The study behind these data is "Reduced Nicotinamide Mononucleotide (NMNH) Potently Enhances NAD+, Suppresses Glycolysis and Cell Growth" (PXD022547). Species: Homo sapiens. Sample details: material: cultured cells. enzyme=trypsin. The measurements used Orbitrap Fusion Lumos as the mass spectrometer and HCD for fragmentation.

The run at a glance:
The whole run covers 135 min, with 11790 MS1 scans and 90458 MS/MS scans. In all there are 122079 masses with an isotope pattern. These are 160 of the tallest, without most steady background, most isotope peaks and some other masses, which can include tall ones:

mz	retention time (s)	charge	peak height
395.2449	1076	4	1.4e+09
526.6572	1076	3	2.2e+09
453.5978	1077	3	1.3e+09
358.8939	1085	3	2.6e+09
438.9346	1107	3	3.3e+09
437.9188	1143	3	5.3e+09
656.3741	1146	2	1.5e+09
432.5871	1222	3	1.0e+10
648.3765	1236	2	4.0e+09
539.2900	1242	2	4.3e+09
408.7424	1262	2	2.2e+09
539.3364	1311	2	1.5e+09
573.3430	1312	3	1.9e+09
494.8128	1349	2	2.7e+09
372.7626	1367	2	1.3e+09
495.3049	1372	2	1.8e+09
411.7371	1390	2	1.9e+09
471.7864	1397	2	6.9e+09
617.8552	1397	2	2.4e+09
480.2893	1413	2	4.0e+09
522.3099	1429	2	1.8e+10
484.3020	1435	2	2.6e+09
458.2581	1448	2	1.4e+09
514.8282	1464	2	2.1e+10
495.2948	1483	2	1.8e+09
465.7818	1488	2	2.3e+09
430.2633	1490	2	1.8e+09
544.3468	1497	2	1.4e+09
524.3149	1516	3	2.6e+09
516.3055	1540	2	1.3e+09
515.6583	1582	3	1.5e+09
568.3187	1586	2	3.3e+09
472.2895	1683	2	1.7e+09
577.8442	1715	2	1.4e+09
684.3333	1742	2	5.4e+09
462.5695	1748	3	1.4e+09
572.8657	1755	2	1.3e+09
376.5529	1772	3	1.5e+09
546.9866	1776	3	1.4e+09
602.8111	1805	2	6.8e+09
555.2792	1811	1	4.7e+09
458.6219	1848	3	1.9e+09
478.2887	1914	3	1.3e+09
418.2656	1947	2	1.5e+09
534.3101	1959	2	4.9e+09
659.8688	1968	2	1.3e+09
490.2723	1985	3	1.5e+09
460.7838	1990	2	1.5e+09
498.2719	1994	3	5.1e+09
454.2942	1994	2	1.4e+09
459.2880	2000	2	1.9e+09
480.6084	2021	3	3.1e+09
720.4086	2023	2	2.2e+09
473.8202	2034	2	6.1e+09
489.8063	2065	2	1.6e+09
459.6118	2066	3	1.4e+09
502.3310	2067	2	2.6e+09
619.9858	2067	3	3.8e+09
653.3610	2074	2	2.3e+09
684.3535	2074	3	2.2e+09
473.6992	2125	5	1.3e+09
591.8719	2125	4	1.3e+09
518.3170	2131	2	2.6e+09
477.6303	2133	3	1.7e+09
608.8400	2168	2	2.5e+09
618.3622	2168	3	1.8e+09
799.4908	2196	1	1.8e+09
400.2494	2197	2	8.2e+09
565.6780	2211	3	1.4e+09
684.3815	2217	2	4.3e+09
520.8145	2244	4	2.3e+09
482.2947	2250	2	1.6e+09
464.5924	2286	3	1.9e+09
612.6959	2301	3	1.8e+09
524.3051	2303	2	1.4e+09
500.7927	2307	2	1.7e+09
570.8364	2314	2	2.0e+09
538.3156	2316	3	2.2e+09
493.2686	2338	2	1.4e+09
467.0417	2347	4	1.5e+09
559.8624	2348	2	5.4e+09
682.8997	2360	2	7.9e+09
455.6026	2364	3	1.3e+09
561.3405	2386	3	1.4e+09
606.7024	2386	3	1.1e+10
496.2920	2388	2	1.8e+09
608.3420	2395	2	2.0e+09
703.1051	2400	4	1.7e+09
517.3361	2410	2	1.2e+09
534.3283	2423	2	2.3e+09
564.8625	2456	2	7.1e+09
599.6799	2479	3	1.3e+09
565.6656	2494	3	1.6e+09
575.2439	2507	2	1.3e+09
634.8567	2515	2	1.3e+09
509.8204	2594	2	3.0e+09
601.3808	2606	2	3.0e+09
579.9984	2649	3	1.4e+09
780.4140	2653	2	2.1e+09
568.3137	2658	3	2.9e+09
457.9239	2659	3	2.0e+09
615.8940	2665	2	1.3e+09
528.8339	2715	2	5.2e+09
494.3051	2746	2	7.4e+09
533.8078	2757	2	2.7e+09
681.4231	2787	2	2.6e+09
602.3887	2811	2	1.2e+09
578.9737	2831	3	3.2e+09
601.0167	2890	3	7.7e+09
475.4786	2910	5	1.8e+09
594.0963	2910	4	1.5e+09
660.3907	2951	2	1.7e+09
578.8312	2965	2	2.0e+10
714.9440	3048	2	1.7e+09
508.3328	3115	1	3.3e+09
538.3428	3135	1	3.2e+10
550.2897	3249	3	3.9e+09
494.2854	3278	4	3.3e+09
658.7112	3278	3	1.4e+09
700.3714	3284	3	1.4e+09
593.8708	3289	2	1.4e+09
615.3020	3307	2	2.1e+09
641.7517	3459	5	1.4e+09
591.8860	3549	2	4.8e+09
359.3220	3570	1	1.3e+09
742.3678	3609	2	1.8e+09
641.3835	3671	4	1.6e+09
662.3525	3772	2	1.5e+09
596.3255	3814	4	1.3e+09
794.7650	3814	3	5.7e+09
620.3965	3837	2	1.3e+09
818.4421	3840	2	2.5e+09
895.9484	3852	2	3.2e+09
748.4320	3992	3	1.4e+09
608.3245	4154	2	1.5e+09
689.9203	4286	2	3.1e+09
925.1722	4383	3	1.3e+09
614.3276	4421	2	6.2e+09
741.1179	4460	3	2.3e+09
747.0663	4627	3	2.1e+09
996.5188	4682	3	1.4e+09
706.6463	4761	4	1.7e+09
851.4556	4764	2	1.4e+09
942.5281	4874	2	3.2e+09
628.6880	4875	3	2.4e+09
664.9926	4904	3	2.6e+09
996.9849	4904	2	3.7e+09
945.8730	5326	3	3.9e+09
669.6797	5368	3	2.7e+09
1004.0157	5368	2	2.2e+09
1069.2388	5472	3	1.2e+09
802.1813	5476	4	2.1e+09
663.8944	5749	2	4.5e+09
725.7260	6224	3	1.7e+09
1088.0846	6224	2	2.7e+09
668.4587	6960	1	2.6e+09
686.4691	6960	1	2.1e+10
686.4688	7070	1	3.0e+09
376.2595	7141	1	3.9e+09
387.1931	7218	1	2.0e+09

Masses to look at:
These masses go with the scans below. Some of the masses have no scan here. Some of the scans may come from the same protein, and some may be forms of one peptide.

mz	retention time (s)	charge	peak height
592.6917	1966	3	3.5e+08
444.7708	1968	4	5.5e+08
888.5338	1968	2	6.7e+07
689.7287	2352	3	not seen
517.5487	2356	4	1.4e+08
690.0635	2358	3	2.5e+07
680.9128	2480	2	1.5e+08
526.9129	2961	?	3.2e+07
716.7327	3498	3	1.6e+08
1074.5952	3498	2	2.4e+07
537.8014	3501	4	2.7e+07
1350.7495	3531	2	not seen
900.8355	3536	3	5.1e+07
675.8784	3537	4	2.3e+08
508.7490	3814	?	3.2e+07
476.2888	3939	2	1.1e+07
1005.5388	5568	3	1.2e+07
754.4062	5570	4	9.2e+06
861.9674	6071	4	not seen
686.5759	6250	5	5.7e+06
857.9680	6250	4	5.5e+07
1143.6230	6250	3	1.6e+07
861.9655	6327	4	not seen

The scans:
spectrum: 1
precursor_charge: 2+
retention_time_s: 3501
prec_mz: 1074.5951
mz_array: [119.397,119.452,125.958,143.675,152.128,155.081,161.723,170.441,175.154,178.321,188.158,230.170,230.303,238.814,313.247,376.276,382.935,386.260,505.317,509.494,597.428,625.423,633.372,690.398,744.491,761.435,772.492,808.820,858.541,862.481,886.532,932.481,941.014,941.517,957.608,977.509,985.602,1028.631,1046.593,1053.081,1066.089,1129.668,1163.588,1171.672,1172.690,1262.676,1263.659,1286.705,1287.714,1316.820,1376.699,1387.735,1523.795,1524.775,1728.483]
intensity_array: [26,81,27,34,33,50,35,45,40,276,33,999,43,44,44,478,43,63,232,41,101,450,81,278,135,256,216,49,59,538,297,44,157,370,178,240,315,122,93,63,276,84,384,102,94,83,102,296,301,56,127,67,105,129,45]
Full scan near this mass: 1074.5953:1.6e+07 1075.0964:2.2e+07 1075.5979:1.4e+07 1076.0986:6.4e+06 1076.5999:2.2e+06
Proposed peptides:
- GPIK[TMT6plex]FNVWDTAGQEK[TMT6plex] - confident, 99%
Protein: GTP-binding nuclear protein Ran (RAN, P62826)
Peaks accounted for:
- b2, 155.081
- whole tag, 230.170
- y1, 376.276
- y2, 505.317
- a4, 597.428
- b4, 625.423
- y3, 633.372
- y4, 690.398
- a5, 744.491
- y5, 761.435
- b5, 772.492
- a6, 858.541
- y6, 862.481
- b6, 886.532
- y12++, 941.014
- a7, 957.608
- y7, 977.509
- b7, 985.602
- parent-NH3++, 1066.089
- y8, 1163.588
- b8, 1171.672
- b9, 1286.705
- b9 isotope, 1287.714
- y10, 1376.699

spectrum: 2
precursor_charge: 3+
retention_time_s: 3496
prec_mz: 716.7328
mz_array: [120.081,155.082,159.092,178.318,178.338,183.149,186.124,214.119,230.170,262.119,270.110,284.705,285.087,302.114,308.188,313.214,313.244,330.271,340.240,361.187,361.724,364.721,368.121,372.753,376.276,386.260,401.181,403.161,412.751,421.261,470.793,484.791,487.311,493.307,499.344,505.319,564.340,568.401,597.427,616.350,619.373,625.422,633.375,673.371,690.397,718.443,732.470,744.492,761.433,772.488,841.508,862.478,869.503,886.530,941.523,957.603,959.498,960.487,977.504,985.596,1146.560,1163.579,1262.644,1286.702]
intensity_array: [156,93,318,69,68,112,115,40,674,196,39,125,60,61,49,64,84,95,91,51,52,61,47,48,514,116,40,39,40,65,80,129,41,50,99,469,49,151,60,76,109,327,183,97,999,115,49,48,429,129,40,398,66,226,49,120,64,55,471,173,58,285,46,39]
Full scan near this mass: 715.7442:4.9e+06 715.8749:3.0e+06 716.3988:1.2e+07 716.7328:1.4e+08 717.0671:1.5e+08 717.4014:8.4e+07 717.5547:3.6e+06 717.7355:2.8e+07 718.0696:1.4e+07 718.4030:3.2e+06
Same neutral mass as scan 1, at another charge and at about the same time. The peaks in common include scan 1's y1, y2, y3, y4, y5, y6, y7 and y8.
Proposed peptides:
- GPIK[TMT6plex]FNVWDTAGQEK[TMT6plex] - confident, 99%
Protein: GTP-binding nuclear protein Ran (RAN, P62826)
Peaks accounted for:
- imm F, 120.081
- b2, 155.082
- imm W, 159.092
- int NV-CO, 186.124
- int NV, 214.119
- whole tag, 230.170
- int FN, 262.119
- int WD, 302.114
- y3-H2O++, 308.188
- b4++, 313.214
- int FNV, 361.187
- y1, 376.276
- int VWD, 401.181
- int WDT, 403.161
- b7-NH3++, 484.791
- y2-H2O, 487.311
- b7++, 493.307
- y2, 505.319
- int PIK[TMT6plex], 568.401
- a4, 597.427
- y3-NH3, 616.350
- int K[TMT6plex]FN, 619.373
- b4, 625.422
- y3, 633.375
- y4-NH3, 673.371
- y4, 690.397
- int K[TMT6plex]FNV, 718.443
- a5, 744.492
- y5, 761.433
- b5, 772.488
- y6, 862.478
- b6-NH3, 869.503
- b6, 886.530
- a7, 957.603
- y7-H2O, 959.498
- y7-NH3, 960.487
- y7, 977.504
- b7, 985.596
- y8-NH3, 1146.560
- y8, 1163.579
- y9, 1262.644
- b9, 1286.702

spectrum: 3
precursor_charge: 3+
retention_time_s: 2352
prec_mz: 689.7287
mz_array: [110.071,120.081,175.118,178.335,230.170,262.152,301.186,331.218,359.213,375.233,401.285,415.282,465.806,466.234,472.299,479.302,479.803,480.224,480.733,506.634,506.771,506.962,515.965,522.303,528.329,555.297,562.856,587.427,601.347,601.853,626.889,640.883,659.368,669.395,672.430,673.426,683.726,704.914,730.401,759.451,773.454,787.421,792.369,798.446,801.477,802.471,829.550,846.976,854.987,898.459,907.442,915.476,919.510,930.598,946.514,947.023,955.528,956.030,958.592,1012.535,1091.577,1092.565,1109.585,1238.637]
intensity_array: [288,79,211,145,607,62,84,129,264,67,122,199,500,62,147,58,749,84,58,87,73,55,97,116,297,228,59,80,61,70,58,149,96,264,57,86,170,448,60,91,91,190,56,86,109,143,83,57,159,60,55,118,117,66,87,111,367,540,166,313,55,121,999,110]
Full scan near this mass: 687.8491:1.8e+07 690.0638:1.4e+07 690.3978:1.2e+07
Proposed peptides:
- [TMT6plex]-ELK[TMT6plex]EPPQGAHFLSR - confident, 99%
Protein: Dihydrofolate reductase (DHFR, P00374)
Peaks accounted for:
- imm H, 110.071
- imm F, 120.081
- y1, 175.118
- whole tag, 230.170
- y2, 262.152
- a1, 331.218
- b1, 359.213
- y3, 375.233
- b3++, 415.282
- b2, 472.299
- b4++, 479.803
- y9++, 506.771
- y4, 522.303
- b5++, 528.329
- y10++, 555.297
- b7++, 640.883
- y5, 659.368
- b8++, 669.395
- parent-H2O+++, 683.726
- b9++, 704.914
- y6, 730.401
- b10++, 773.454
- y7, 787.421
- y12++, 798.446
- b3, 829.550
- b11++, 846.976
- y13++, 854.987
- y8-NH3, 898.459
- y8, 915.476
- a4, 930.598
- b13++, 947.023
- b4, 958.592
- y9, 1012.535
- y10-H2O, 1091.577
- y10-NH3, 1092.565
- y10, 1109.585
- y11, 1238.637

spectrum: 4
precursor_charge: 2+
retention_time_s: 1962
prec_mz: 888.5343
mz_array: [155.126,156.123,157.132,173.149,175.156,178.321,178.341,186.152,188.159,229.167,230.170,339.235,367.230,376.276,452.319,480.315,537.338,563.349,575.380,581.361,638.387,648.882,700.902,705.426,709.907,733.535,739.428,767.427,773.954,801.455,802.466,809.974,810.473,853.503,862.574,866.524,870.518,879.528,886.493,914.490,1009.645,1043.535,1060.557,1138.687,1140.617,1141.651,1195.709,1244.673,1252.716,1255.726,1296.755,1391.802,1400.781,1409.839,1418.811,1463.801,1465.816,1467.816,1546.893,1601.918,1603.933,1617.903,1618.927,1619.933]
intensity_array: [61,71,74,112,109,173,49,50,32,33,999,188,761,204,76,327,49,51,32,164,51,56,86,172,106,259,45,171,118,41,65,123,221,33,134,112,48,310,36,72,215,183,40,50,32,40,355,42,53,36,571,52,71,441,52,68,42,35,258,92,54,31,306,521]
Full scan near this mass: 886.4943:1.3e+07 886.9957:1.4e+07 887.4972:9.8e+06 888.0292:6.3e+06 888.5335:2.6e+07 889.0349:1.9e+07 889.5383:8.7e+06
Proposed peptides:
- [TMT6plex]-HLTGEFEK[TMT6plex]K[TMT6plex] - confident, 99%
Protein: GTP-binding nuclear protein Ran (RAN, P62826)
Peaks accounted for:
- whole tag, 230.170
- a1, 339.235
- b1, 367.230
- y1, 376.276
- a2, 452.319
- b2, 480.315
- b3-H2O, 563.349
- b3, 581.361
- b4, 638.387
- y7++, 648.882
- b8++, 700.902
- y8++, 705.426
- y2, 733.535
- a5, 739.428
- b5, 767.427
- y3, 862.574
- parent-H2O++, 879.528
- a6, 886.493
- b6, 914.490
- y4, 1009.645
- b7, 1043.535
- y5, 1138.687
- y6, 1195.709
- y7, 1296.755
- b8, 1400.781
- y8, 1409.839

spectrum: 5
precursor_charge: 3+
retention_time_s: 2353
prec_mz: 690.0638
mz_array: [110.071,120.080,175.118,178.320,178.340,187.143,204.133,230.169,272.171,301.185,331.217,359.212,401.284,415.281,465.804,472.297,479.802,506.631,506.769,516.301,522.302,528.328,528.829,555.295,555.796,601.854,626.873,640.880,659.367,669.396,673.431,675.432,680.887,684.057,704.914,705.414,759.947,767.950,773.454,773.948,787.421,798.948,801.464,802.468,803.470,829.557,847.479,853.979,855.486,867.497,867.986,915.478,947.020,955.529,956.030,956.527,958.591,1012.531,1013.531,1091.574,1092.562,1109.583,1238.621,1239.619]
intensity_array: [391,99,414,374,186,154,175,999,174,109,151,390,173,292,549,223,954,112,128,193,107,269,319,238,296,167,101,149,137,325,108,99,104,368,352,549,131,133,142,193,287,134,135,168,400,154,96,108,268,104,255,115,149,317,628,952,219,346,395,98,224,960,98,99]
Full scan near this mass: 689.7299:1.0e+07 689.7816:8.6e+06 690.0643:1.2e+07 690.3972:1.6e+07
Proposed peptides:
- [TMT6plex]-ELK[TMT6plex]EPPQGAHFLSR at M+1 - confident, 99%
Protein: Dihydrofolate reductase (DHFR, P00374)
Peaks accounted for:
- imm H, 110.071
- imm F, 120.080
- y1, 175.118
- whole tag, 230.169
- a1, 331.217
- b1, 359.212
- b3++, 415.281
- b2, 472.297
- b4++, 479.802
- y9++, 506.769
- y4, 522.302
- b5++, 528.328
- b5++ isotope, 528.829
- y10++, 555.295
- y10++ isotope, 555.796
- b7++, 640.880
- y5, 659.367
- b8++, 669.396
- parent-NH3+++, 684.057
- b9++, 704.914
- b9++ isotope, 705.414
- y7, 787.421
- b3, 829.557
- y8, 915.478
- b4, 958.591
- y9, 1012.531
- y9 isotope, 1013.531
- y10-H2O, 1091.574
- y10-NH3, 1092.562
- y10, 1109.583
- y11, 1238.621
- y11 isotope, 1239.619

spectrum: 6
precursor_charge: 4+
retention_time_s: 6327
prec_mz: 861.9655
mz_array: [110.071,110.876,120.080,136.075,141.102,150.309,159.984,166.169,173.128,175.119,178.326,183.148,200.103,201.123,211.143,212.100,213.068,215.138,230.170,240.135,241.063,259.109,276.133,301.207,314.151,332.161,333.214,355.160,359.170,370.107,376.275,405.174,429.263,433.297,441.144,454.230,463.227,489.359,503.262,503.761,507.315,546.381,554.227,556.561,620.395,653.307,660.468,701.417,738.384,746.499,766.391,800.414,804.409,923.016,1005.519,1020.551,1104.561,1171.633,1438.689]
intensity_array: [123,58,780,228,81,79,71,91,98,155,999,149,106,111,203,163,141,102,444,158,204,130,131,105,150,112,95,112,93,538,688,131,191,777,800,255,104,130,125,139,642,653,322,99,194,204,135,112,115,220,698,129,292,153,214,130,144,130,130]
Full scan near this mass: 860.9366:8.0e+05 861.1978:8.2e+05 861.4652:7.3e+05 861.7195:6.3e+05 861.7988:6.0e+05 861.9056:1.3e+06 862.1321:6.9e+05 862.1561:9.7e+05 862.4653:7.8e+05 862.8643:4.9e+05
Proposed peptides: unidentified

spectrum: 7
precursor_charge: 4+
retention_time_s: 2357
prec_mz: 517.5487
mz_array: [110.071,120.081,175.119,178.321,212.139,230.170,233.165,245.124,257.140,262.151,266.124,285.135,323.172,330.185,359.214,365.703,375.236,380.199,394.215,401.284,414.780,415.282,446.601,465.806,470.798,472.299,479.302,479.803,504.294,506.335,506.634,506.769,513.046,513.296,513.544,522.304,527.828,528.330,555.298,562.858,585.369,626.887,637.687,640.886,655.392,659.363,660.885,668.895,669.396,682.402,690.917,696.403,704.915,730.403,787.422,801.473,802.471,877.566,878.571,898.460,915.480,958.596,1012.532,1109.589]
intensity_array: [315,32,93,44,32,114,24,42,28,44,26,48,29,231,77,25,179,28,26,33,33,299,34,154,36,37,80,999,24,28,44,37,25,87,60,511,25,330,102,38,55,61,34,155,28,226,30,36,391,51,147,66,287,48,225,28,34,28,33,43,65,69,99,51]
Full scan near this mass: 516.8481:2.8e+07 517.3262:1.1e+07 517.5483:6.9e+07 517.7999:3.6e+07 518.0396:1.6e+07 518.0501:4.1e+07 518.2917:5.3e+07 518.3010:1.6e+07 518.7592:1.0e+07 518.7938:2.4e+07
The same neutral mass as scan 3, at another charge and at about the same time. Recurring here: that scan's y5, y6, y7, y8, y9, y9++, y10 and y10++.
Proposed peptides:
- [TMT6plex]-ELK[TMT6plex]EPPQGAHFLSR - confident, 99%
Protein: Dihydrofolate reductase (DHFR, P00374)
Peaks accounted for:
- imm H, 110.071
- imm F, 120.081
- y1, 175.119
- whole tag, 230.170
- y2-NH3, 245.124
- int HF-CO, 257.140
- y2, 262.151
- int GAH, 266.124
- int HF, 285.135
- int PPQ, 323.172
- y5++, 330.185
- b1, 359.214
- y6++, 365.703
- y3, 375.236
- y7++, 394.215
- b3++, 415.282
- b4-H2O++, 470.798
- b2, 472.299
- b4++, 479.803
- y4-H2O, 504.294
- y9++, 506.769
- parent-H2O++++, 513.046
- parent-NH3++++, 513.296
- parent-NH3++++ isotope, 513.544
- y4, 522.304
- b5++, 528.330
- y10++, 555.298
- b7++, 640.886
- y5, 659.363
- b8-NH3++, 660.885
- b8++, 669.396
- b9-NH3++, 696.403
- b9++, 704.915
- y6, 730.403
- y7, 787.422
- y8-NH3, 898.460
- y8, 915.480
- b4, 958.596
- y9, 1012.532
- y10, 1109.589

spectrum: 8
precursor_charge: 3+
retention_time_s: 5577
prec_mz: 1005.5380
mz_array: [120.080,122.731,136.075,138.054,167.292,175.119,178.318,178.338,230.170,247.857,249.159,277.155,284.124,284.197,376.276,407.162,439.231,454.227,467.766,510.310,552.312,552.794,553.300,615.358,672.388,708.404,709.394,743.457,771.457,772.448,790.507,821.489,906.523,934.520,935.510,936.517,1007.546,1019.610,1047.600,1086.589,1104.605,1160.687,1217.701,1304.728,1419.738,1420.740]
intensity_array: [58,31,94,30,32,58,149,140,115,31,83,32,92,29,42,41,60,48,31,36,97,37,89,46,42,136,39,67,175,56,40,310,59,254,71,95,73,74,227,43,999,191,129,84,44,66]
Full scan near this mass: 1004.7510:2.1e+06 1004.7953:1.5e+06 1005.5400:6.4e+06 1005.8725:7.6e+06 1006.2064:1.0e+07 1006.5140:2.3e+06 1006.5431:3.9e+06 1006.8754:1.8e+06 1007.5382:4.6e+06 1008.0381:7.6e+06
Proposed peptides:
- AADK[TMT6plex]GVYIIGSSGFDSIPADLGVIYTR - confident, 99%
Protein: Saccharopine dehydrogenase-like oxidoreductase (SCCPDH, Q8NBX0)
Peaks accounted for:
- imm F, 120.080
- imm Y, 136.075
- y1, 175.119
- whole tag, 230.170
- int YI-CO, 249.159
- int YI, 277.155
- int PAD, 284.124
- int IIG, 284.197
- y3, 439.231
- int PADLG, 454.227
- b7++, 467.766
- y4, 552.312
- int PADLGV, 553.300
- b4, 615.358
- b5, 672.388
- y6, 708.404
- a6, 743.457
- b6, 771.457
- y7, 821.489
- a7, 906.523
- b7, 934.520
- y8, 936.517
- y9, 1007.546
- a8, 1019.610
- b8, 1047.600
- y10-H2O, 1086.589
- y10, 1104.605
- b9, 1160.687
- b10, 1217.701
- b11, 1304.728
- y13, 1419.738
- b26++, 1420.740

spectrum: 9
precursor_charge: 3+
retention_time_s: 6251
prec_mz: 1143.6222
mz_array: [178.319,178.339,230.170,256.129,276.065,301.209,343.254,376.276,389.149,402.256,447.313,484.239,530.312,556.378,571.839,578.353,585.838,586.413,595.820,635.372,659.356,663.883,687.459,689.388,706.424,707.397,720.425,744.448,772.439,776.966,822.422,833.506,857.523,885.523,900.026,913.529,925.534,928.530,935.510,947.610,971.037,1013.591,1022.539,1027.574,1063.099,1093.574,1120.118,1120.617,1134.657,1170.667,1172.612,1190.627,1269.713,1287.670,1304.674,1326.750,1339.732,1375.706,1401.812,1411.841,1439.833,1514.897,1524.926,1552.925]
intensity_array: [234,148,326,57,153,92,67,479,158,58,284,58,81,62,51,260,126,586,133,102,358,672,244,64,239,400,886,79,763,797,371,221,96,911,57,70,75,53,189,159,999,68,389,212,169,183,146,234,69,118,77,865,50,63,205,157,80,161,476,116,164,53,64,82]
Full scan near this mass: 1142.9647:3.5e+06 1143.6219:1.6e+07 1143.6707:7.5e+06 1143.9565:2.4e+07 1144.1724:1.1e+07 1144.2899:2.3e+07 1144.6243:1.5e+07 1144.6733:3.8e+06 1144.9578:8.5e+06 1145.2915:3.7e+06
Proposed peptides:
- [TMT6plex]-LGRPTLSSEVGIIIC[Carbamidomethyl]DIANPASLDEMAK[TMT6plex] - confident, 99%
Protein: Saccharopine dehydrogenase-like oxidoreductase (SCCPDH, Q8NBX0)
Peaks accounted for:
- whole tag, 230.170
- int PAS, 256.129
- int C[Carbamidomethyl]D, 276.065
- b1, 343.254
- y1, 376.276
- int IC[Carbamidomethyl]D, 389.149
- y2, 447.313
- int PASLD, 484.239
- b3, 556.378
- y3, 578.353
- b9++, 585.838
- y9++, 595.820
- b10++, 635.372
- b11++, 663.883
- y4-H2O, 689.388
- y4, 707.397
- b12++, 720.425
- b13++, 776.966
- y5, 822.422
- b14++, 833.506
- b15++, 913.529
- y6, 935.510
- b16++, 971.037
- y7, 1022.539
- b17++, 1027.574
- b18++, 1063.099
- y8, 1093.574
- b19++, 1120.118
- b19++ isotope, 1120.617
- b9, 1170.667
- y9-H2O, 1172.612
- y9, 1190.627
- y10, 1304.674
- b11, 1326.750
- y11, 1375.706
- a12, 1411.841
- b12, 1439.833
- a13, 1524.926
- b13, 1552.925
Likely also present: [TMT6plex]-ATQELIPIEDFITPLK[TMT6plex] (2+), giving b2 402.256, b3 530.312, y3 586.413, b4 659.356, y4 687.459, b5 772.439, b6 885.523, y6 947.610, b10 1339.732, y10 1401.812, y11 1514.897

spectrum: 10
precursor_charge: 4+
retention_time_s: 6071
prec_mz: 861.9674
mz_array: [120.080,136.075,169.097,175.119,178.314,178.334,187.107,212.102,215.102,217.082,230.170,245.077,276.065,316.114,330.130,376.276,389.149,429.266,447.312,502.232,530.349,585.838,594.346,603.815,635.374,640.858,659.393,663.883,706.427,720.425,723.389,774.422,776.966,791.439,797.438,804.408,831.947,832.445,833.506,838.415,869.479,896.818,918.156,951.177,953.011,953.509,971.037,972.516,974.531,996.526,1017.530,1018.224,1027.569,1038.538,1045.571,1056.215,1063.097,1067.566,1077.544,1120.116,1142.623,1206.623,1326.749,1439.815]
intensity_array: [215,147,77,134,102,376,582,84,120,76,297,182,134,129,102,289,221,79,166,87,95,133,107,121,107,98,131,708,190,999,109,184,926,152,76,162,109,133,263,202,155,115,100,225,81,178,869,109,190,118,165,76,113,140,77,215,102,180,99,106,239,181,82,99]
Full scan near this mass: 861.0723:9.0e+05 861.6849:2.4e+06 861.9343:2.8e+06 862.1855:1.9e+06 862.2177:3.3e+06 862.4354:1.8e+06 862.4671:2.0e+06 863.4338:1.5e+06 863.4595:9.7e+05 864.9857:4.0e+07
Compared with scan 9, the neutral mass is about 16.00 Da heavier. Shared peaks include that scan's b13++, b14++, b16++, b17++, b18++, b19++, y1 and y2. Moved by the same mass: that scan's y3 to 594.346, y4 to 723.389, y5 to 838.415, y7 to 1038.538, y9 to 1206.623.
Proposed peptides:
- [TMT6plex]-LGRPTLSSEVGIIIC[Carbamidomethyl]DIANPASLDEM[Oxidation]AK[TMT6plex] - confident, 99%
Protein: Saccharopine dehydrogenase-like oxidoreductase (SCCPDH, Q8NBX0)
Peaks accounted for:
- int PA, 169.097
- int NP, 212.102
- int SE, 217.082
- whole tag, 230.170
- int DE, 245.077
- int C[Carbamidomethyl]D, 276.065
- y1, 376.276
- int IC[Carbamidomethyl]D, 389.149
- y2, 447.312
- int IIC[Carbamidomethyl]D, 502.232
- y3-CH4SO, 530.349
- b9++, 585.838
- y3, 594.346
- y9++, 603.815
- b10++, 635.374
- y4-CH4SO, 659.393
- b11++, 663.883
- b12++, 720.425
- y4, 723.389
- y5-CH4SO, 774.422
- b13++, 776.966
- b14++, 833.506
- y5, 838.415
- b16++, 971.037
- y7-CH4SO, 974.531
- b17++, 1027.569
- y7, 1038.538
- y8-CH4SO, 1045.571
- b18++, 1063.097
- b19++, 1120.116
- y9-CH4SO, 1142.623
- y9, 1206.623
- b11, 1326.749

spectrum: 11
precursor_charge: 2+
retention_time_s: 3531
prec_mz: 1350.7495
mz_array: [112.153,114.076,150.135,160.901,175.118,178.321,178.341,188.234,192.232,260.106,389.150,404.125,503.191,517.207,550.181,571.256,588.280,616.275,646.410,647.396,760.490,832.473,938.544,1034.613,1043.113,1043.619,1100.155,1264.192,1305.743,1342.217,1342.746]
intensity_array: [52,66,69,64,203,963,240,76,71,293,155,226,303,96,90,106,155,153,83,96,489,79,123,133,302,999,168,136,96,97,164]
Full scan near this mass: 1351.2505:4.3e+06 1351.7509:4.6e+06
Proposed peptides:
- VC[Carbamidomethyl]ENIPIVLC[Carbamidomethyl]GNK[TMT6plex]VDIK[TMT6plex]DR - probable, 90%
Protein: GTP-binding nuclear protein Ran (RAN, P62826)
Peaks accounted for:
- y1, 175.118
- b2, 260.106
- b3, 389.150
- int C[Carbamidomethyl]EN, 404.125
- b4, 503.191
- int C[Carbamidomethyl]ENI, 517.207
- a5, 588.280
- b5, 616.275
- y3, 647.396
- y4, 760.490
- y14-NH3++, 1034.613
- y14++, 1043.113
- parent-NH3++, 1342.217

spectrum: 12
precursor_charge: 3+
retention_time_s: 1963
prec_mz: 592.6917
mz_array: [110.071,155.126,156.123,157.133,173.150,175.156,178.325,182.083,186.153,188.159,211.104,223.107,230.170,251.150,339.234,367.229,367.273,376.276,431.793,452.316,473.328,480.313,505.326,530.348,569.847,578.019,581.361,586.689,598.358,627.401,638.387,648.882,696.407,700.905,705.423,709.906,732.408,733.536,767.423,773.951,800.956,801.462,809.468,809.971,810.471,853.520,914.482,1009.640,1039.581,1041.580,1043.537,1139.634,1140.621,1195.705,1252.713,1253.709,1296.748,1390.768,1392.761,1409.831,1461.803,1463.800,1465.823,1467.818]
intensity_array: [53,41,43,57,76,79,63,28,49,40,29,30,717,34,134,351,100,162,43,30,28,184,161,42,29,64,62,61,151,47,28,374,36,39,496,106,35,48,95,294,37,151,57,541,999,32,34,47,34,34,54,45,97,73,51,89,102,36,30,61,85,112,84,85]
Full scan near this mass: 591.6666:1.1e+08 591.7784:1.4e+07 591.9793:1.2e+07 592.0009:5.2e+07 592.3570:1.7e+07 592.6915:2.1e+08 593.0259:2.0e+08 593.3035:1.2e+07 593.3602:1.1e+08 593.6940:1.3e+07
Same neutral mass as scan 4, in a different charge state and at about the same time. Shared peaks include scan 4's y1, y2, y4, y6, y7, y7++, y8 and y8++.
Proposed peptides:
- [TMT6plex]-HLTGEFEK[TMT6plex]K[TMT6plex] - confident, 99%
Protein: GTP-binding nuclear protein Ran (RAN, P62826)
Peaks accounted for:
- imm H, 110.071
- whole tag, 230.170
- a1, 339.234
- b1, 367.229
- y2++, 367.273
- y1, 376.276
- y3++, 431.793
- a2, 452.316
- b2, 480.313
- y4++, 505.326
- y5++, 569.847
- b3, 581.361
- parent-H2O+++, 586.689
- y6++, 598.358
- b4, 638.387
- y7++, 648.882
- b8++, 700.905
- y8++, 705.423
- y2, 733.536
- b5, 767.423
- b6, 914.482
- y4, 1009.640
- b7, 1043.537
- y6, 1195.705
- y7, 1296.748
- y8, 1409.831

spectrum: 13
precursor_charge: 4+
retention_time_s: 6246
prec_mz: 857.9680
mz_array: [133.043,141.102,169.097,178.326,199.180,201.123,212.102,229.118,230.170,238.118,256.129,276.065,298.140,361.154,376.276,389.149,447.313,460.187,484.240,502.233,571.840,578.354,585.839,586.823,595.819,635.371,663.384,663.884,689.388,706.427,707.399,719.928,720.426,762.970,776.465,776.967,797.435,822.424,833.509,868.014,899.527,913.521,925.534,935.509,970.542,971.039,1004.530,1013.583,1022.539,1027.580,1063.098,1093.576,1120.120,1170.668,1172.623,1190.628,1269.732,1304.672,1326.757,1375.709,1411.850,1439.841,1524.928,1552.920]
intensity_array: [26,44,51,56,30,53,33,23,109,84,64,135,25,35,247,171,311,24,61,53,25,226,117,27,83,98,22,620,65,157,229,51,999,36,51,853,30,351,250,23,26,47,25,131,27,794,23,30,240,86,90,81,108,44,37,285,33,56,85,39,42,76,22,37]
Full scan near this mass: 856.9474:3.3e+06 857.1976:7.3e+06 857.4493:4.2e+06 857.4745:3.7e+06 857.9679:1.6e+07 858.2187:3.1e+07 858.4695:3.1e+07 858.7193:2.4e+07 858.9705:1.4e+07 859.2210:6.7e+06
The same neutral mass as scan 9, at another charge and at about the same time. The peaks in common include that scan's y5, y6, y7, y8, y9, y9++, y10 and y11.
Proposed peptides:
- [TMT6plex]-LGRPTLSSEVGIIIC[Carbamidomethyl]DIANPASLDEMAK[TMT6plex] - confident, 99%
Protein: Saccharopine dehydrogenase-like oxidoreductase (SCCPDH, Q8NBX0)
Peaks accounted for:
- imm C(cam), 133.043
- int PA-CO, 141.102
- int PA, 169.097
- int LS, 201.123
- int NP, 212.102
- int EV, 229.118
- whole tag, 230.170
- int PAS-H2O, 238.118
- int PAS, 256.129
- int C[Carbamidomethyl]D, 276.065
- y1, 376.276
- int IC[Carbamidomethyl]D, 389.149
- y2, 447.313
- int C[Carbamidomethyl]DIA, 460.187
- int PASLD, 484.240
- int IIC[Carbamidomethyl]D, 502.233
- y3, 578.354
- b9++, 585.839
- y9++, 595.819
- b10++, 635.371
- b11++, 663.884
- y4-H2O, 689.388
- y4, 707.399
- b12++, 720.426
- b13++, 776.967
- y5, 822.424
- b14++, 833.509
- b15++, 913.521
- y6, 935.509
- b16++, 971.039
- y7-H2O, 1004.530
- y7, 1022.539
- b17++, 1027.580
- b18++, 1063.098
- y8, 1093.576
- b19++, 1120.120
- b9, 1170.668
- y9-H2O, 1172.623
- y9, 1190.628
- b10, 1269.732
- y10, 1304.672
- b11, 1326.757
- y11, 1375.709
- a12, 1411.850
- b12, 1439.841
- a13, 1524.928
- b13, 1552.920

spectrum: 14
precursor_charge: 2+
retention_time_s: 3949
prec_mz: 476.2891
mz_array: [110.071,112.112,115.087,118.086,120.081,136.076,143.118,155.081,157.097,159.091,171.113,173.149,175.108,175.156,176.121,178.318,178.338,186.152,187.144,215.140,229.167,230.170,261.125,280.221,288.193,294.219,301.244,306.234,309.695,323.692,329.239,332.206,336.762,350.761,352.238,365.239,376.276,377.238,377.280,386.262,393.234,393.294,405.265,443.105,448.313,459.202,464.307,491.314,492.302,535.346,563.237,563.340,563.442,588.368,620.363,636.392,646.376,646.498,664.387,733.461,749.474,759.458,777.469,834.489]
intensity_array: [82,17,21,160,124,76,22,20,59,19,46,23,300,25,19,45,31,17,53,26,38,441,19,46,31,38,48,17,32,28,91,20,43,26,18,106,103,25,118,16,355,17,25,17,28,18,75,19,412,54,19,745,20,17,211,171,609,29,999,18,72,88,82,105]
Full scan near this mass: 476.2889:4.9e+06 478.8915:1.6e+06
Proposed peptides:
- [TMT6plex]-YVATLGV - confident, 98%
Protein: GTP-binding nuclear protein Ran (RAN, P62826)
Peaks accounted for:
- y1, 118.086
- imm Y, 136.076
- int VA-CO, 143.118
- y2-H2O, 157.097
- int VA, 171.113
- y2, 175.108
- int TL-CO, 187.144
- int TL, 215.140
- whole tag, 230.170
- y3, 288.193
- a1, 365.239
- b1, 393.234
- a2, 464.307
- b2, 492.302
- a3, 535.346
- b3, 563.340
- a4, 636.392
- b4-H2O, 646.376
- b4, 664.387
- a5, 749.474
- b5-H2O, 759.458
- b5, 777.469
- b6, 834.489

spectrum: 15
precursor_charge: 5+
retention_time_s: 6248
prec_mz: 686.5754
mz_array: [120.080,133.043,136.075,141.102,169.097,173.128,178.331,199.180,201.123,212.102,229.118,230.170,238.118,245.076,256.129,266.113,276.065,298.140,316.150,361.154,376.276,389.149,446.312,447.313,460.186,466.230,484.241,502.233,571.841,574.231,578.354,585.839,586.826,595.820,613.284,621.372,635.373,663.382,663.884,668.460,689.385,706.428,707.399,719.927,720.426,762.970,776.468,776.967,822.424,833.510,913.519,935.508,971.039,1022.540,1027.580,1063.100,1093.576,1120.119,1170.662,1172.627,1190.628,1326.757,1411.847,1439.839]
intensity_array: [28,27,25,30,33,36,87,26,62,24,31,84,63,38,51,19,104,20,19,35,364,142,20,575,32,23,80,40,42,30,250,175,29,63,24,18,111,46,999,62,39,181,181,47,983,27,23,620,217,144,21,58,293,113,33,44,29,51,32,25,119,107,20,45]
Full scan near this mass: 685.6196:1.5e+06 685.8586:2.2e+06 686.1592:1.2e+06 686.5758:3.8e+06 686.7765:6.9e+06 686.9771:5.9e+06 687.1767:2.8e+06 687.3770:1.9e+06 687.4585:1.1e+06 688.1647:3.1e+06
Same neutral mass as scan 13, in a different charge state and at about the same time. The peaks in common include that scan's y3, y4, y5, y6, y7, y8, y9 and y9++.
Proposed peptides:
- [TMT6plex]-LGRPTLSSEVGIIIC[Carbamidomethyl]DIANPASLDEMAK[TMT6plex] - confident, 99%
Protein: Saccharopine dehydrogenase-like oxidoreductase (SCCPDH, Q8NBX0)
Peaks accounted for:
- imm C(cam), 133.043
- int PA-CO, 141.102
- int PA, 169.097
- int LS-CO, 173.128
- int LS, 201.123
- int NP, 212.102
- int EV, 229.118
- whole tag, 230.170
- int PAS-H2O, 238.118
- int DE, 245.076
- int PAS, 256.129
- int C[Carbamidomethyl]D, 276.065
- int SEV-H2O, 298.140
- int SEV, 316.150
- y1, 376.276
- int IC[Carbamidomethyl]D, 389.149
- y2, 447.313
- int C[Carbamidomethyl]DIA, 460.186
- int PASLD, 484.241
- int IIC[Carbamidomethyl]D, 502.233
- y3, 578.354
- b9++, 585.839
- y9++, 595.820
- int PASLDE, 613.284
- b10++, 635.373
- b11++, 663.884
- y4-H2O, 689.385
- y4, 707.399
- b12++, 720.426
- b13++, 776.967
- y5, 822.424
- b14++, 833.510
- b15++, 913.519
- y6, 935.508
- b16++, 971.039
- y7, 1022.540
- b17++, 1027.580
- b18++, 1063.100
- y8, 1093.576
- b19++, 1120.119
- b9, 1170.662
- y9-H2O, 1172.627
- y9, 1190.628
- b11, 1326.757
- a12, 1411.847
- b12, 1439.839

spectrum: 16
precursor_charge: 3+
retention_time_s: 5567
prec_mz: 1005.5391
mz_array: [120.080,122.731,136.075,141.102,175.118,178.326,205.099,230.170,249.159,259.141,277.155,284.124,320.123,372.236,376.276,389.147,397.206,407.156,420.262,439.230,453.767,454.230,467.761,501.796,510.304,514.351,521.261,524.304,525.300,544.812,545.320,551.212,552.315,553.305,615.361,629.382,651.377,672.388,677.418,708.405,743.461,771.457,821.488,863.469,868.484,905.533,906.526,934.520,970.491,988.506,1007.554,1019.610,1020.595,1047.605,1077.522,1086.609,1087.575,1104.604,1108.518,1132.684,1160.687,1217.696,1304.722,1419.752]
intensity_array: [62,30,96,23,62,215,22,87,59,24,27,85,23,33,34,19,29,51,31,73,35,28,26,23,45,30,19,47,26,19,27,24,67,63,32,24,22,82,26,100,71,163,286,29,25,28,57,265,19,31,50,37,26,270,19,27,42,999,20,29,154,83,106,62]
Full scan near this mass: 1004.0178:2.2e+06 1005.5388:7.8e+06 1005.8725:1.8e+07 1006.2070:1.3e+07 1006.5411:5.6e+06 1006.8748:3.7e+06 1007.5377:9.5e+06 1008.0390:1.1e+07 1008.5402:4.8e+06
The same precursor as scan 8 and at about the same time. Recurring here: scan 8's y1, y3, y4, y6, y7, y9, y10 and y13.
Proposed peptides:
- AADK[TMT6plex]GVYIIGSSGFDSIPADLGVIYTR - confident, 99%
Protein: Saccharopine dehydrogenase-like oxidoreductase (SCCPDH, Q8NBX0)
Peaks accounted for:
- imm F, 120.080
- imm Y, 136.075
- y1, 175.118
- int GF, 205.099
- whole tag, 230.170
- int YI-CO, 249.159
- y2-NH3, 259.141
- int YI, 277.155
- int PAD, 284.124
- int GFD, 320.123
- int IPAD, 397.206
- int SGFD, 407.156
- y3, 439.230
- int PADLG, 454.230
- b7++, 467.761
- int K[TMT6plex]GV, 514.351
- b8++, 524.304
- y4, 552.315
- b4, 615.361
- int DK[TMT6plex]GV, 629.382
- y5, 651.377
- b5, 672.388
- int K[TMT6plex]GVY, 677.418
- y6, 708.405
- a6, 743.461
- b6, 771.457
- y7, 821.488
- a7, 906.526
- b7, 934.520
- y9, 1007.554
- a8, 1019.610
- b8, 1047.605
- y10-NH3, 1087.575
- y10, 1104.604
- b9, 1160.687
- b10, 1217.696
- y13, 1419.752

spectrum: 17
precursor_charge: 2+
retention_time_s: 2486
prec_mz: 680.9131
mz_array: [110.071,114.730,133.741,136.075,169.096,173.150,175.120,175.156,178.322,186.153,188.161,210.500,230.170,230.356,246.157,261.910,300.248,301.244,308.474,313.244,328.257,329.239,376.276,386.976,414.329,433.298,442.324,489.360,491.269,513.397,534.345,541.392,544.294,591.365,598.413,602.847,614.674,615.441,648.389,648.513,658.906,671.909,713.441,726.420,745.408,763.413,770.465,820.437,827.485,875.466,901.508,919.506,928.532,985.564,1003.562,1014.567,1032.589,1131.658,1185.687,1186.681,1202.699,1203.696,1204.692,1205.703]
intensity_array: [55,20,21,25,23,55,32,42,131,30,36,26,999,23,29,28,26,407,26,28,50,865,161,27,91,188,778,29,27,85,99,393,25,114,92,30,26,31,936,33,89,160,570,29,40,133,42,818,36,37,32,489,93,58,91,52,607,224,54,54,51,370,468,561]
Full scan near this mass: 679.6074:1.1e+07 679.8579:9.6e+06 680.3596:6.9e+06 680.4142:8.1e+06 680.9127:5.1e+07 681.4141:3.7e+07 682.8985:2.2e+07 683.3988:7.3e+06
Proposed peptides:
- [TMT6plex]-VLVGDGGTGK[TMT6plex] - confident, 99%
Protein: GTP-binding nuclear protein Ran (RAN, P62826)
Peaks accounted for:
- whole tag, 230.170
- a1, 301.244
- b1, 329.239
- y1, 376.276
- a2, 414.329
- y2, 433.298
- b2, 442.324
- a3, 513.397
- y3, 534.345
- b3, 541.392
- y4, 591.365
- b4, 598.413
- y5, 648.389
- parent-H2O++, 671.909
- b5, 713.441
- y6-H2O, 745.408
- y6, 763.413
- b6, 770.465
- y7, 820.437
- b7, 827.485
- y8, 919.506
- b8, 928.532
- y9, 1032.589

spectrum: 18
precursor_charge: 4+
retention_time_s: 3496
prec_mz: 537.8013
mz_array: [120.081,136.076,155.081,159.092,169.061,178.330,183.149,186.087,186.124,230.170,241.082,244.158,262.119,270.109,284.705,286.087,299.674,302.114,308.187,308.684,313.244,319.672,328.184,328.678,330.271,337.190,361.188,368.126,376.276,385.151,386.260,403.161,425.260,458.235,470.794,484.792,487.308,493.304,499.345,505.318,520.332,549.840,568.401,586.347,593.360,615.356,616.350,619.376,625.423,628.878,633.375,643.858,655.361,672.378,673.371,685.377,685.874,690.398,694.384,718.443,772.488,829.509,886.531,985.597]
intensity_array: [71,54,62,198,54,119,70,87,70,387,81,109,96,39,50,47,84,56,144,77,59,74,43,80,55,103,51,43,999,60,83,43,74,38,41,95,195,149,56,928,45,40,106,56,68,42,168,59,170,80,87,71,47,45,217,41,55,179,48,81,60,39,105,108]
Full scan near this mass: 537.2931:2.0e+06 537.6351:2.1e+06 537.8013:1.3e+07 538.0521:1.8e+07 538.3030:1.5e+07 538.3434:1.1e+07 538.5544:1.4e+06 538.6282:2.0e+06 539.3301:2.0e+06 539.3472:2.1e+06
Same neutral mass as scan 1, at another charge and at about the same time. Shared peaks include scan 1's b4, b5, b6, b7, y1, y2, y3 and y4.
Proposed peptides:
- GPIK[TMT6plex]FNVWDTAGQEK[TMT6plex] - confident, 99%
Protein: GTP-binding nuclear protein Ran (RAN, P62826)
Peaks accounted for:
- imm F, 120.081
- b2, 155.081
- imm W, 159.092
- int GQ, 186.087
- whole tag, 230.170
- y2-H2O++, 244.158
- int FN, 262.119
- int WD, 302.114
- y3-H2O++, 308.187
- y3-NH3++, 308.684
- y4-NH3++, 337.190
- int FNV, 361.188
- y1, 376.276
- int WDT-H2O, 385.151
- int WDT, 403.161
- b7-NH3++, 484.792
- y2-H2O, 487.308
- b7++, 493.304
- y2, 505.318
- int PIK[TMT6plex], 568.401
- b8++, 586.347
- y3-NH3, 616.350
- int K[TMT6plex]FN, 619.376
- b4, 625.423
- y3, 633.375
- b9++, 643.858
- y4-H2O, 672.378
- y4-NH3, 673.371
- b10-H2O++, 685.377
- b10-NH3++, 685.874
- y4, 690.398
- b10++, 694.384
- int K[TMT6plex]FNV, 718.443
- b5, 772.488
- int PIK[TMT6plex]FN, 829.509
- b6, 886.531
- b7, 985.597

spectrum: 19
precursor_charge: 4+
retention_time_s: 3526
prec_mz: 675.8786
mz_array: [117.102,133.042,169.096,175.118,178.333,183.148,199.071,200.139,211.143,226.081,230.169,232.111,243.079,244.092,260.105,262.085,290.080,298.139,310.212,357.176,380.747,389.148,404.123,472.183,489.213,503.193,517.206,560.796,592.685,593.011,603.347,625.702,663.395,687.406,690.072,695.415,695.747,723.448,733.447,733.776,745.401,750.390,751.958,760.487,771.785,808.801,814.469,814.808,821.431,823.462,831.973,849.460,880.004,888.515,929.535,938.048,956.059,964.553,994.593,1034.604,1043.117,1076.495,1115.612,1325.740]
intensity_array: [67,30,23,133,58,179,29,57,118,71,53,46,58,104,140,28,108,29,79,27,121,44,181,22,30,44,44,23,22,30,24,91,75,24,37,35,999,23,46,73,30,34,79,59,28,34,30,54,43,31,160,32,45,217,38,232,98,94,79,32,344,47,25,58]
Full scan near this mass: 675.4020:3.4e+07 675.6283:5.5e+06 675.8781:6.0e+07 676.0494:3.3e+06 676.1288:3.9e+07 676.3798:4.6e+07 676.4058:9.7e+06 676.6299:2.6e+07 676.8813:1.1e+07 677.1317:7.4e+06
Same neutral mass as scan 11, at another charge and at about the same time. Shared peaks include scan 11's b2, b3, b4, y1, y4 and y14++.
Proposed peptides:
- VC[Carbamidomethyl]ENIPIVLC[Carbamidomethyl]GNK[TMT6plex]VDIK[TMT6plex]DR - confident, 99%
Protein: GTP-binding nuclear protein Ran (RAN, P62826)
Peaks accounted for:
- imm C(cam), 133.042
- y1, 175.118
- int IP-CO, 183.148
- int IP, 211.143
- int EN-H2O, 226.081
- whole tag, 230.169
- a2, 232.111
- int EN, 244.092
- b2, 260.105
- int C[Carbamidomethyl]E-CO, 262.085
- int C[Carbamidomethyl]E, 290.080
- int PIV, 310.212
- int ENI, 357.176
- y4++, 380.747
- b3, 389.148
- int C[Carbamidomethyl]EN, 404.123
- b4, 503.193
- int C[Carbamidomethyl]ENI, 517.206
- y11+++, 592.685
- y12+++, 625.702
- y13+++, 663.395
- y14+++, 695.747
- y8++, 723.448
- y15+++, 733.447
- y15+++ isotope, 733.776
- y9++, 751.958
- y4, 760.487
- y17+++, 814.469
- y17+++ isotope, 814.808
- y10-NH3++, 823.462
- y10++, 831.973
- y11-NH3++, 880.004
- y11++, 888.515
- y12-NH3++, 929.535
- y12++, 938.048
- y13++, 994.593
- y14-NH3++, 1034.604
- y14++, 1043.117

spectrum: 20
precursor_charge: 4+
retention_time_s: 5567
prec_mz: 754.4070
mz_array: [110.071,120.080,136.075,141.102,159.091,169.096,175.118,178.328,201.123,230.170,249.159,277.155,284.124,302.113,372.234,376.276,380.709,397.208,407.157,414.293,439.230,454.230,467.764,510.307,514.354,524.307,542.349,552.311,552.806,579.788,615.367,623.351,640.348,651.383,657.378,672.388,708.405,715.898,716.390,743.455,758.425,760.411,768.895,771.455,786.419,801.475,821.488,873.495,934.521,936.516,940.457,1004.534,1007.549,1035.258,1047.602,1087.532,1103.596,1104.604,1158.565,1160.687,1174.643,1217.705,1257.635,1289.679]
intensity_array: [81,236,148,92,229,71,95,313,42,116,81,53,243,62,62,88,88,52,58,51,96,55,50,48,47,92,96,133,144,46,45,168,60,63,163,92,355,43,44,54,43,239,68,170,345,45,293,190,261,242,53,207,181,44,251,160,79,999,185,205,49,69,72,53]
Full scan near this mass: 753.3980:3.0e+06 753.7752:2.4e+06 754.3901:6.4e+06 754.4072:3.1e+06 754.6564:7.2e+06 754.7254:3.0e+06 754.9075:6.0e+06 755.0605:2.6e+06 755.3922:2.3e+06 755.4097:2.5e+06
The same neutral mass as scan 16, at another charge and at about the same time. Recurring here: that scan's y1, y3, y4, y5, y6, y7, y9 and y10.
Proposed peptides:
- AADK[TMT6plex]GVYIIGSSGFDSIPADLGVIYTR - confident, 99%
Protein: Saccharopine dehydrogenase-like oxidoreductase (SCCPDH, Q8NBX0)
Peaks accounted for:
- imm F, 120.080
- imm Y, 136.075
- int PA-CO, 141.102
- int PA, 169.096
- y1, 175.118
- int SI, 201.123
- whole tag, 230.170
- int YI-CO, 249.159
- int YI, 277.155
- int PAD, 284.124
- int IPAD, 397.208
- int SGFD, 407.157
- y3, 439.230
- int PADLG, 454.230
- b7++, 467.764
- int K[TMT6plex]GV, 514.354
- b8++, 524.307
- y4, 552.311
- y10++, 552.806
- b4, 615.367
- y5, 651.383
- b5, 672.388
- y6, 708.405
- b13-H2O++, 715.898
- b13-NH3++, 716.390
- b6, 771.455
- y7, 821.488
- b7, 934.521
- y8, 936.516
- b18++, 1004.534
- y9, 1007.549
- b8, 1047.602
- y10, 1104.604
- b9, 1160.687
- b10, 1217.705

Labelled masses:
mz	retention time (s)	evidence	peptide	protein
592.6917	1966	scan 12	[TMT6plex]-HLTGEFEK[TMT6plex]K[TMT6plex]	RAN
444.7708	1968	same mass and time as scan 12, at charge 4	[TMT6plex]-HLTGEFEK[TMT6plex]K[TMT6plex]	RAN
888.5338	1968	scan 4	[TMT6plex]-HLTGEFEK[TMT6plex]K[TMT6plex]	RAN
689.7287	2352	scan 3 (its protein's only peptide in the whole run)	[TMT6plex]-ELK[TMT6plex]EPPQGAHFLSR	DHFR (rests on one peptide)
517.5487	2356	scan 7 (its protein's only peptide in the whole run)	[TMT6plex]-ELK[TMT6plex]EPPQGAHFLSR	DHFR (rests on one peptide)
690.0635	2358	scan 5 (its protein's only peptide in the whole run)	[TMT6plex]-ELK[TMT6plex]EPPQGAHFLSR at M+1	DHFR (rests on one peptide)
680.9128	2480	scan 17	[TMT6plex]-VLVGDGGTGK[TMT6plex]	RAN
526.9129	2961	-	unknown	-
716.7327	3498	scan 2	GPIK[TMT6plex]FNVWDTAGQEK[TMT6plex]	RAN
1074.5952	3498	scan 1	GPIK[TMT6plex]FNVWDTAGQEK[TMT6plex]	RAN
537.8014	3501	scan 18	GPIK[TMT6plex]FNVWDTAGQEK[TMT6plex]	RAN
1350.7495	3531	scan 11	VC[Carbamidomethyl]ENIPIVLC[Carbamidomethyl]GNK[TMT6plex]VDIK[TMT6plex]DR	RAN
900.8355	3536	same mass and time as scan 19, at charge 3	VC[Carbamidomethyl]ENIPIVLC[Carbamidomethyl]GNK[TMT6plex]VDIK[TMT6plex]DR	RAN
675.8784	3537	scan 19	VC[Carbamidomethyl]ENIPIVLC[Carbamidomethyl]GNK[TMT6plex]VDIK[TMT6plex]DR	RAN
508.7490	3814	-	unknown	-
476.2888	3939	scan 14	[TMT6plex]-YVATLGV	RAN
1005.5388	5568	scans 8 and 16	AADK[TMT6plex]GVYIIGSSGFDSIPADLGVIYTR	SCCPDH
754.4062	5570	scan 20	AADK[TMT6plex]GVYIIGSSGFDSIPADLGVIYTR	SCCPDH
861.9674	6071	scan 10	[TMT6plex]-LGRPTLSSEVGIIIC[Carbamidomethyl]DIANPASLDEM[Oxidation]AK[TMT6plex]	SCCPDH
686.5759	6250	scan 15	[TMT6plex]-LGRPTLSSEVGIIIC[Carbamidomethyl]DIANPASLDEMAK[TMT6plex]	SCCPDH
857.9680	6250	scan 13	[TMT6plex]-LGRPTLSSEVGIIIC[Carbamidomethyl]DIANPASLDEMAK[TMT6plex]	SCCPDH
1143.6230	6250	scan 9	[TMT6plex]-LGRPTLSSEVGIIIC[Carbamidomethyl]DIANPASLDEMAK[TMT6plex]	SCCPDH
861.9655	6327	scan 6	unknown	-

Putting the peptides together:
- Scans 1, 2, 4, 11, 12, 14, 17, 18 and 19: 5 peptides of GTP-binding nuclear protein Ran (RAN, P62826). These scans cover residues 14-23, 30-45, 57-71 and 111-129 of its 216 residues.
- Scans 8, 9, 10, 13, 15, 16 and 20: 2 peptides of Saccharopine dehydrogenase-like oxidoreductase (SCCPDH, Q8NBX0). These scans cover residues 63-90 and 141-167 of its 429 residues.